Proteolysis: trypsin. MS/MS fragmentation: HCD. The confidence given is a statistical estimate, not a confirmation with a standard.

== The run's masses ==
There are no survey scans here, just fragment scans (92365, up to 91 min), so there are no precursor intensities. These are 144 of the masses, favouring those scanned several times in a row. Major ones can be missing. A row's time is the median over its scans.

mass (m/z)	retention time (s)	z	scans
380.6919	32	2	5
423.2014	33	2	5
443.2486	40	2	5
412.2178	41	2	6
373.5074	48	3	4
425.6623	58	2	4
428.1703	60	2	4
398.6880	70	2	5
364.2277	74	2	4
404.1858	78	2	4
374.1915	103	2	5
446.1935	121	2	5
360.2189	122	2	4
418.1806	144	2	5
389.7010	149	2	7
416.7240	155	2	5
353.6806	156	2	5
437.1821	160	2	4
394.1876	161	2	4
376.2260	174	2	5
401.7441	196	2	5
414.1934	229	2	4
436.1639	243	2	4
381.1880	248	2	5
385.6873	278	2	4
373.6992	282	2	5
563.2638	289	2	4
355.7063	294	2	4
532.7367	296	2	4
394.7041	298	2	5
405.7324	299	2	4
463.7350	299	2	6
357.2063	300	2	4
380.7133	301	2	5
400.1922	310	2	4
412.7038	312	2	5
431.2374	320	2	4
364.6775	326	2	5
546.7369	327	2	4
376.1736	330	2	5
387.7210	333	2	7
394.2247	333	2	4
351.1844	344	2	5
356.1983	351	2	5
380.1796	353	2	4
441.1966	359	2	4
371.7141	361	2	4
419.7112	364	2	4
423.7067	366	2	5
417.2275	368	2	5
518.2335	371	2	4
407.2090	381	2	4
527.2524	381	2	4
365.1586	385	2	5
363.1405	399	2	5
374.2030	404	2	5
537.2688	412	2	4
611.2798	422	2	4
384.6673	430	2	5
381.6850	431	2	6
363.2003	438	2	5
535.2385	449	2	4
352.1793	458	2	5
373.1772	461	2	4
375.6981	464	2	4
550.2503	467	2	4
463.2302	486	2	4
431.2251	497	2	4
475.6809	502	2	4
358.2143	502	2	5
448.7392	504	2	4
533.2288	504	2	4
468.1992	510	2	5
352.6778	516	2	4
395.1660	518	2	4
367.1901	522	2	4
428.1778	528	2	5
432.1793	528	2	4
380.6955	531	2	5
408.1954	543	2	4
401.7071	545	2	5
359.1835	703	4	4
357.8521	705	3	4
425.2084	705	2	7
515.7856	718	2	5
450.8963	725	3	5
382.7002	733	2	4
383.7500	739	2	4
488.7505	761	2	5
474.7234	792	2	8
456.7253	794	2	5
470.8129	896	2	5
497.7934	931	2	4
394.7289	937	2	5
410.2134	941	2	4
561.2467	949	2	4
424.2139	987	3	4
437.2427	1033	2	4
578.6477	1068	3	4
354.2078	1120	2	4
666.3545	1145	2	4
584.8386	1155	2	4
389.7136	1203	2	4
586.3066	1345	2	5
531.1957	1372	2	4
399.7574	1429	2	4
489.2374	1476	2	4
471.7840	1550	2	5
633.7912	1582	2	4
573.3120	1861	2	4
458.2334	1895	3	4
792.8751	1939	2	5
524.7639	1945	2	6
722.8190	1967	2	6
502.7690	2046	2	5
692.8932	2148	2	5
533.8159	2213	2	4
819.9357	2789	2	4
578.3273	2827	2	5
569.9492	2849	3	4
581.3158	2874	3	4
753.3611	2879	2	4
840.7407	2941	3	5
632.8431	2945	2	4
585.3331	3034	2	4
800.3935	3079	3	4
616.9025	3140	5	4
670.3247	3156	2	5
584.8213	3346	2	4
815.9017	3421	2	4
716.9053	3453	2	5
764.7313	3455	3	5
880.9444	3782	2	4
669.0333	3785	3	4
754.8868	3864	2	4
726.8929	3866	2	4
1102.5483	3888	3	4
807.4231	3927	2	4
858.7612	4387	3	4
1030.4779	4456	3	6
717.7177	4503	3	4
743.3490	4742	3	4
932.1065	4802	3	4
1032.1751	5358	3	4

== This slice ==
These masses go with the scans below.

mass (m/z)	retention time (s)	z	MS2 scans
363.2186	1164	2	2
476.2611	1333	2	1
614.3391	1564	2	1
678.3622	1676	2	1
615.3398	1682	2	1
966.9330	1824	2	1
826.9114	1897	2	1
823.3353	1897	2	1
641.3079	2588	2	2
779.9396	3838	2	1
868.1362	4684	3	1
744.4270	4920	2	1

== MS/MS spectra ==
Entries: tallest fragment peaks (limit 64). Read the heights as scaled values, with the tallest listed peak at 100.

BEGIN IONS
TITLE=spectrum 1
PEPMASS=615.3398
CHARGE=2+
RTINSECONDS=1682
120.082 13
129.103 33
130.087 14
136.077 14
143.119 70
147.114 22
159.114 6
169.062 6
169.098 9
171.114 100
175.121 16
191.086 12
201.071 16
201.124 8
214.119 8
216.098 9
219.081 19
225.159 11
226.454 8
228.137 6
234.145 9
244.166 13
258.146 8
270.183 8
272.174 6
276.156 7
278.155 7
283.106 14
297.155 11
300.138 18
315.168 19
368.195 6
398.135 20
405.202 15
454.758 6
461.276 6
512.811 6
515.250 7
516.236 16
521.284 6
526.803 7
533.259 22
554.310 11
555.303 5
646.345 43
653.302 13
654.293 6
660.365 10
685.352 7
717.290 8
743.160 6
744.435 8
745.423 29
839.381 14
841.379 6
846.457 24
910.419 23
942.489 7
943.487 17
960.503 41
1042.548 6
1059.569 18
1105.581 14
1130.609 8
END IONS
Proposed peptide: VAVNTVIQEEK
Reliability: firm
Fragment matches:
y1 147.114
y2 276.156
y3 405.202
y4 533.259
y5 646.345
y7 846.457
y8 960.503
y9 1059.569
y10 1130.609
b2 171.114
b3 270.183
y1-H2O 129.103
y1-NH3 130.087
y2-H2O 258.146
y4-H2O 515.250
y4-NH3 516.236
y8-H2O 942.489
y8-NH3 943.487
y9-NH3 1042.548
y9-H2O^2 521.284
a2 143.119
int. TV 201.124
int. VN 214.119
int. NT 216.098
int. VNT-H2O 297.155
int. VNT 315.168

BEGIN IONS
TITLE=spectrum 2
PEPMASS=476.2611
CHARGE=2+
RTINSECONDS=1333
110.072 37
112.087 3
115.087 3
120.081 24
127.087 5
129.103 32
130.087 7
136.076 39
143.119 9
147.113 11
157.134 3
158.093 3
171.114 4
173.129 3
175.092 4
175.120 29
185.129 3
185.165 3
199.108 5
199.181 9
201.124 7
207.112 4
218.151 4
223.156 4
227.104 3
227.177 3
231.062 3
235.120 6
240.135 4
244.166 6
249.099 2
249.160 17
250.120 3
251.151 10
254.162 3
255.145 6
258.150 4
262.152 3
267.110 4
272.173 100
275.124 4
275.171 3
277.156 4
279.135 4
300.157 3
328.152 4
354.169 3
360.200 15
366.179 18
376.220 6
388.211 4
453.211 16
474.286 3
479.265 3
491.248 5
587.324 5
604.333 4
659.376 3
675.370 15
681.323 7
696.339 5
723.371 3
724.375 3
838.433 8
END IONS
Proposed peptide: IYAIDTQK
Reliability: firm
Fragment matches:
y1 147.113
y2 275.171
y3 376.220
y4 491.248
y5 604.333
y6 675.370
y7 838.433
b2 277.156
y1-H2O 129.103
y1-NH3 130.087
a2 249.160
int. AID 300.157
immonium Y 136.076

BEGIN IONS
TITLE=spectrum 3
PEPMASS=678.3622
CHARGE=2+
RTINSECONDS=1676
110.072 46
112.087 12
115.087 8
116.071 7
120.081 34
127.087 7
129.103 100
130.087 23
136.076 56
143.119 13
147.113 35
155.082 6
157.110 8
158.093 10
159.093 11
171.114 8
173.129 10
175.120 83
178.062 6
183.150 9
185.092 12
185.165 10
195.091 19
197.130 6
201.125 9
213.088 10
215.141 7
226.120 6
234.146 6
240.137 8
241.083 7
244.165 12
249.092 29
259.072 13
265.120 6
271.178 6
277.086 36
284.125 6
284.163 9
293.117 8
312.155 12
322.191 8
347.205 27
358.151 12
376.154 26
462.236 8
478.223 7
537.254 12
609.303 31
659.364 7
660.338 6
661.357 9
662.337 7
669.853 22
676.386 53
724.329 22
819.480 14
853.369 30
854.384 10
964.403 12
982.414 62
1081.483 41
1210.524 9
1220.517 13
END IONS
Proposed peptide: RQHDAFEALLR
Reliability: tentative
Fragment matches:
y1 175.120
y7 819.480
b4 537.254
b8^2 478.223
y1-H2O 157.110
y1-NH3 158.093
y2-NH3 271.178
p-NH3^2 669.853
immonium H 110.072
immonium R-NH3 112.087
immonium F 120.081

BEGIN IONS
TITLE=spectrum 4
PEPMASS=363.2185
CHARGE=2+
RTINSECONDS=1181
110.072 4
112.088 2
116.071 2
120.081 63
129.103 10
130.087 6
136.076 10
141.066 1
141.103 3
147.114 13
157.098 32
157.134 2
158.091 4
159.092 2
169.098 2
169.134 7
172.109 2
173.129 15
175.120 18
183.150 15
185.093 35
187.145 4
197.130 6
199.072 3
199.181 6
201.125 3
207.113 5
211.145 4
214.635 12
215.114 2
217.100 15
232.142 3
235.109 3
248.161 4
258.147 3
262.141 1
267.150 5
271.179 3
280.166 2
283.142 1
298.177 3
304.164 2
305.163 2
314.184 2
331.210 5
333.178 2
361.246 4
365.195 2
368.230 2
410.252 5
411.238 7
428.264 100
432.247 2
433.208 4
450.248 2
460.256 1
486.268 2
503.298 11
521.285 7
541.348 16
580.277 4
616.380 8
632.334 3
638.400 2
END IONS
Proposed peptide: SPIPVGR
Reliability: fair
Also possible: SPLPVGR [speculative]
These differ only by I and L, which have the same mass.
Fragment matches, assuming the first:
y1 175.120
y2 232.142
y3 331.210
y4 428.264
y4^2 214.635
y5 541.348
y5^2 271.179
y6 638.400
b2 185.093
b3 298.177
y1-NH3 158.091
y2-NH3 215.114
y3-NH3 314.184
y4-H2O 410.252
y4-NH3 411.238
b3-H2O 280.166
a2 157.098
int. PV-CO 169.134
int. PI-CO 183.150
int. PV 197.130
int. PI 211.145
immonium R-NH3 112.088

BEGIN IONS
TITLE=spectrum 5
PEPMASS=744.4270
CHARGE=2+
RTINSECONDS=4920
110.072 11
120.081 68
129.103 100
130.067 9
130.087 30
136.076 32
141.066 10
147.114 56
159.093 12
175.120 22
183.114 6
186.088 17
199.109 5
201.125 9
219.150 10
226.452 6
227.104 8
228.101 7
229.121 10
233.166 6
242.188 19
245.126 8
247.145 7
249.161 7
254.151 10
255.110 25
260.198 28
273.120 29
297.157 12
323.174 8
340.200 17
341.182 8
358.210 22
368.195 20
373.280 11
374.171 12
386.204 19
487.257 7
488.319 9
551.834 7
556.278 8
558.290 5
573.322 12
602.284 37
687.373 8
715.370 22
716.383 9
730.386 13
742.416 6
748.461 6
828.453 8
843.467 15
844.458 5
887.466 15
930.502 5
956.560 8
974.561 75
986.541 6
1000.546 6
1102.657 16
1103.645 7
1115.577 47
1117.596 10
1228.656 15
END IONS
Proposed peptide: KWKTEDVIDLLK
Reliability: fair
Fragment matches:
y1 147.114
y2 260.198
y3 373.280
b7 887.466
b8 1000.546
b9 1115.577
b9^2 558.290
b10 1228.656
y1-H2O 129.103
y1-NH3 130.087
y2-H2O 242.188
immonium W 159.093

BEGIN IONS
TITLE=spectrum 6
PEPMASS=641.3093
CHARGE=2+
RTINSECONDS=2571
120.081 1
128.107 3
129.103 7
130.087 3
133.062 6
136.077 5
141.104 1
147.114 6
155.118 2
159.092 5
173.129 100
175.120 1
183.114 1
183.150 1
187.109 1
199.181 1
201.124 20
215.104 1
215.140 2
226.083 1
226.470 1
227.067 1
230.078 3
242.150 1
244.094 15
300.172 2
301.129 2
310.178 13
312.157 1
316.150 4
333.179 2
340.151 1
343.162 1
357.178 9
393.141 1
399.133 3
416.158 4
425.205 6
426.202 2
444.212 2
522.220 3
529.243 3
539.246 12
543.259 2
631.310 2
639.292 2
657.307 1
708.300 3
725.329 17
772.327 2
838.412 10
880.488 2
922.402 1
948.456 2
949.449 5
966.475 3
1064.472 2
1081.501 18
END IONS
Proposed peptide: unidentified

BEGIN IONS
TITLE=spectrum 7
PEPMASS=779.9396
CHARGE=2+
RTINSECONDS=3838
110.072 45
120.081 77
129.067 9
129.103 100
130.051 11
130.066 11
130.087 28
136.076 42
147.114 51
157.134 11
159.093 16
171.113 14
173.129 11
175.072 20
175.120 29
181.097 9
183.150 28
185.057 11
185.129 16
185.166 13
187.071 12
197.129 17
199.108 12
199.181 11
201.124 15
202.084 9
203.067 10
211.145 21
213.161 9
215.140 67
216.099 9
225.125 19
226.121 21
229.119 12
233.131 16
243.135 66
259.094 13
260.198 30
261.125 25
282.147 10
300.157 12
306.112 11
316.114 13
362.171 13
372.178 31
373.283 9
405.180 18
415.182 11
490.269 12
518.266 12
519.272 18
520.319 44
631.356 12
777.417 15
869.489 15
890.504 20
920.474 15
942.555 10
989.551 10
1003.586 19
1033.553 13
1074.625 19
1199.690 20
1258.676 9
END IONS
Proposed peptide: LEELALLEQPYIK
Reliability: firm
Fragment matches:
y1 147.114
y2 260.198
y4 520.319
y6 777.417
y7 890.504
y8 1003.586
y9 1074.625
b2 243.135
b3 372.178
y1-H2O 129.103
y1-NH3 130.087
b2-H2O 225.125
a2 215.140
immonium Y 136.076

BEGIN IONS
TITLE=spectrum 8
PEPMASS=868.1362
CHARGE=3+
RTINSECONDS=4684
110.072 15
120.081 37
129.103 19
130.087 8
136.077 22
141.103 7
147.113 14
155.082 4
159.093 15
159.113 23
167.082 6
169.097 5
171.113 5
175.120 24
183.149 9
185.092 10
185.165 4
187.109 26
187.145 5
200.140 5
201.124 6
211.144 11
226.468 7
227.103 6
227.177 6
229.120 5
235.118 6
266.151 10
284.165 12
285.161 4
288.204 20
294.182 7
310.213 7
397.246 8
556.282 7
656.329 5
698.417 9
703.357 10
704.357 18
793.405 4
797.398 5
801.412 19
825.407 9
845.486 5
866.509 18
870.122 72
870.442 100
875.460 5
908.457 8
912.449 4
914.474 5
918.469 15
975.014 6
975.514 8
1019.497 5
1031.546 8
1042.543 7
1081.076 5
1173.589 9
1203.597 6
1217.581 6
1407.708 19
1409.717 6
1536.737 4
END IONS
Proposed peptide: SVAPSVLLSVLEPHMQLPSDVDLR
Reliability: firm
Fragment matches:
y1 175.120
y2 288.204
y6 704.357
y7 801.412
y9 1042.543
y10 1173.589
y12 1407.708
y13 1536.737
y14^2 825.407
y16^2 918.469
y17^2 975.014
y18^2 1031.546
y19^2 1081.076
b2 187.109
b2-H2O 169.097
a2 159.113
int. PSVL 397.246
immonium H 110.072
y17^2 13C 975.514

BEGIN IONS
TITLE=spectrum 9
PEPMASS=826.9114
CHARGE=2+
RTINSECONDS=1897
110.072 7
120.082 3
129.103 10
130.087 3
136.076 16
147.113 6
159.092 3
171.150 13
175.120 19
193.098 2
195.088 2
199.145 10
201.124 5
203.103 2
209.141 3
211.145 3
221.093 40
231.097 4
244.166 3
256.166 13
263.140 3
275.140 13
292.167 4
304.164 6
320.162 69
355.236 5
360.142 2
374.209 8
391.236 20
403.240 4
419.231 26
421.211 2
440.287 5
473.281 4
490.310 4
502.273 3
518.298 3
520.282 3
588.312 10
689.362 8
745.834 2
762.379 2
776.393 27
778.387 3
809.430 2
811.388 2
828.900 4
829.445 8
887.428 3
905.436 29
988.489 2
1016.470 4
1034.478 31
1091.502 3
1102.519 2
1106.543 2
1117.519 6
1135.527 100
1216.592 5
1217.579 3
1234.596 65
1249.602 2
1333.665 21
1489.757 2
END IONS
Proposed peptide: YGVVVTEESTGQVER
Reliability: firm
Fragment matches:
y1 175.120
y2 304.164
y5 588.312
y6 689.362
y7 776.393
y8 905.436
y9 1034.478
y10 1135.527
y11 1234.596
y12 1333.665
y14 1489.757
b2 221.093
b3 320.162
b4 419.231
b5 518.298
y8-H2O 887.428
y9-H2O 1016.470
y10-H2O 1117.519
y11-H2O 1216.592
y11-NH3 1217.579
a2 193.098
a3 292.167
a4 391.236
int. VV-CO 171.150
int. VV 199.145
int. VT 201.124
int. TE-CO 203.103
int. TE 231.097
int. GVV 256.166
int. GVVV 355.236
int. TEE 360.142
immonium Y 136.076

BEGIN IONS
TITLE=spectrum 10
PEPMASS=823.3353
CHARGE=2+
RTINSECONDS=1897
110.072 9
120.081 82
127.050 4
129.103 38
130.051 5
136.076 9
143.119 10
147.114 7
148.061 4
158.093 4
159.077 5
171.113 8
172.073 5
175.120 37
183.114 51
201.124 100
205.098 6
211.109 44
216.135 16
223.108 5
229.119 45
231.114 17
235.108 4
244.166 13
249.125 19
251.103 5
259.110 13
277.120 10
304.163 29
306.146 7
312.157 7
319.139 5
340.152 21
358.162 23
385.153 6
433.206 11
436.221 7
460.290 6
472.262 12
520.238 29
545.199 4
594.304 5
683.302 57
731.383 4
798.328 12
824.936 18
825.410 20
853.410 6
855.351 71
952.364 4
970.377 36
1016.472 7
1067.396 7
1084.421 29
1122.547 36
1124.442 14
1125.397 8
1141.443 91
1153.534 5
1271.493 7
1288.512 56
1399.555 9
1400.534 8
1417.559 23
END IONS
Proposed peptide: EVEFGNDGDYSEER
Reliability: firm
Fragment matches:
y1 175.120
y2 304.163
y3 433.206
y4 520.238
y5 683.302
y6 798.328
y7 855.351
y8 970.377
y9 1084.421
y10 1141.443
y11 1288.512
y12 1417.559
b2 229.119
b3 358.162
y1-NH3 158.093
y8-H2O 952.364
y9-NH3 1067.396
y11-NH3 1271.493
y12-H2O 1399.555
y12-NH3 1400.534
b2-H2O 211.109
b3-H2O 340.152
a2 201.124
int. GN 172.073
int. FG 205.098
int. YS-CO 223.108
int. EF-CO 249.125
int. YS 251.103
int. EF-H2O 259.110
int. EF 277.120
int. FGN 319.139
immonium F 120.081
immonium Y 136.076

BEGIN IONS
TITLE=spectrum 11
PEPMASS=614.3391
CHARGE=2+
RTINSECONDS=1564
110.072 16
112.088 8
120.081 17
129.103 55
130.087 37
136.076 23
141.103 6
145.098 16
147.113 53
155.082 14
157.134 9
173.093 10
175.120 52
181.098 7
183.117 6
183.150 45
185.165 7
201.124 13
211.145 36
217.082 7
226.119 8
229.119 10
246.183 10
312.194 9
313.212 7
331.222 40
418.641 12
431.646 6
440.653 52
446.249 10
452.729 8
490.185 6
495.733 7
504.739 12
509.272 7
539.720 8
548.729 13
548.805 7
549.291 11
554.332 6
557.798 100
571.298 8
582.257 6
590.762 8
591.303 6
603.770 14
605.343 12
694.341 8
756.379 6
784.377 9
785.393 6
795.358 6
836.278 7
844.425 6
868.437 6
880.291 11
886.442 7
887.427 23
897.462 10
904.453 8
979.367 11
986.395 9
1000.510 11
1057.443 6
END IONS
Proposed peptide: IPITELDDRR
Reliability: firm
Fragment matches:
y1 175.120
y2 331.222
y3 446.249
y7 904.453
y7^2 452.729
y8^2 509.272
y9^2 557.798
b2 211.145
b8 897.462
y2-H2O 313.212
y6-H2O 785.393
y7-H2O 886.442
y7-NH3 887.427
y8-NH3 1000.510
y9-NH3^2 549.291
a2 183.150
int. PIT 312.194
immonium R-NH3 112.088

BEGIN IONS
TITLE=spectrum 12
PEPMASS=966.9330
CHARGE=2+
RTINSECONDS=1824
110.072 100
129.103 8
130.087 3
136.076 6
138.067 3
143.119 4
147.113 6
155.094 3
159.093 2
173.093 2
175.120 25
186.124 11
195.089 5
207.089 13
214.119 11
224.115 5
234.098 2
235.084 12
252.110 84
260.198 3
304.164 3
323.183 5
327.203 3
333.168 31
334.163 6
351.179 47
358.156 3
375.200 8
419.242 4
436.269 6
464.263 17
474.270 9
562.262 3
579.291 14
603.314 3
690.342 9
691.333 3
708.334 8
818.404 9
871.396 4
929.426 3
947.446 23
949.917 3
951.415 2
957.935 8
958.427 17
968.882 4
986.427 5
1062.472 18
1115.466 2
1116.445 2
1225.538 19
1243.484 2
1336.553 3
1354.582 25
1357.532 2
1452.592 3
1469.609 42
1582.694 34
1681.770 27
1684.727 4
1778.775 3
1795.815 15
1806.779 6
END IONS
Proposed peptide: HNVIDEYDEQSEVAER
Reliability: firm
Fragment matches:
y1 175.120
y2 304.164
y3 375.200
y4 474.270
y5 603.314
y6 690.342
y7 818.404
y8 947.446
y9 1062.472
y10 1225.538
y11 1354.582
y12 1469.609
y13 1582.694
y14 1681.770
y15 1795.815
b2 252.110
b3 351.179
b4 464.263
b5 579.291
b6 708.334
b7 871.396
b8 986.427
b9 1115.466
y12-NH3 1452.592
y15-NH3 1778.775
b2-H2O 234.098
b2-NH3 235.084
b3-H2O 333.168
b5-NH3 562.262
a2 224.115
a3 323.183
a4 436.269
p-H2O^2 957.935
p-NH3^2 958.427
int. NV-CO 186.124
int. NV 214.119
int. NVI 327.203
immonium H 110.072
immonium Y 136.076

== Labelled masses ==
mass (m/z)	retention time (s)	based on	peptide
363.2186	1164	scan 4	SPIPVGR (I or L uncertain)
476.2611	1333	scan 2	IYAIDTQK
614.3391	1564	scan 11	IPITELDDRR
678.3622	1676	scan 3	RQHDAFEALLR (only a guess)
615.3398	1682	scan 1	VAVNTVIQEEK
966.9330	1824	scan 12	HNVIDEYDEQSEVAER
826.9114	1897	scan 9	YGVVVTEESTGQVER
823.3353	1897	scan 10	EVEFGNDGDYSEER
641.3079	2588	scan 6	unlabelled
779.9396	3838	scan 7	LEELALLEQPYIK
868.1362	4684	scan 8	SVAPSVLLSVLEPHMQLPSDVDLR
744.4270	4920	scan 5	KWKTEDVIDLLK (uncertain)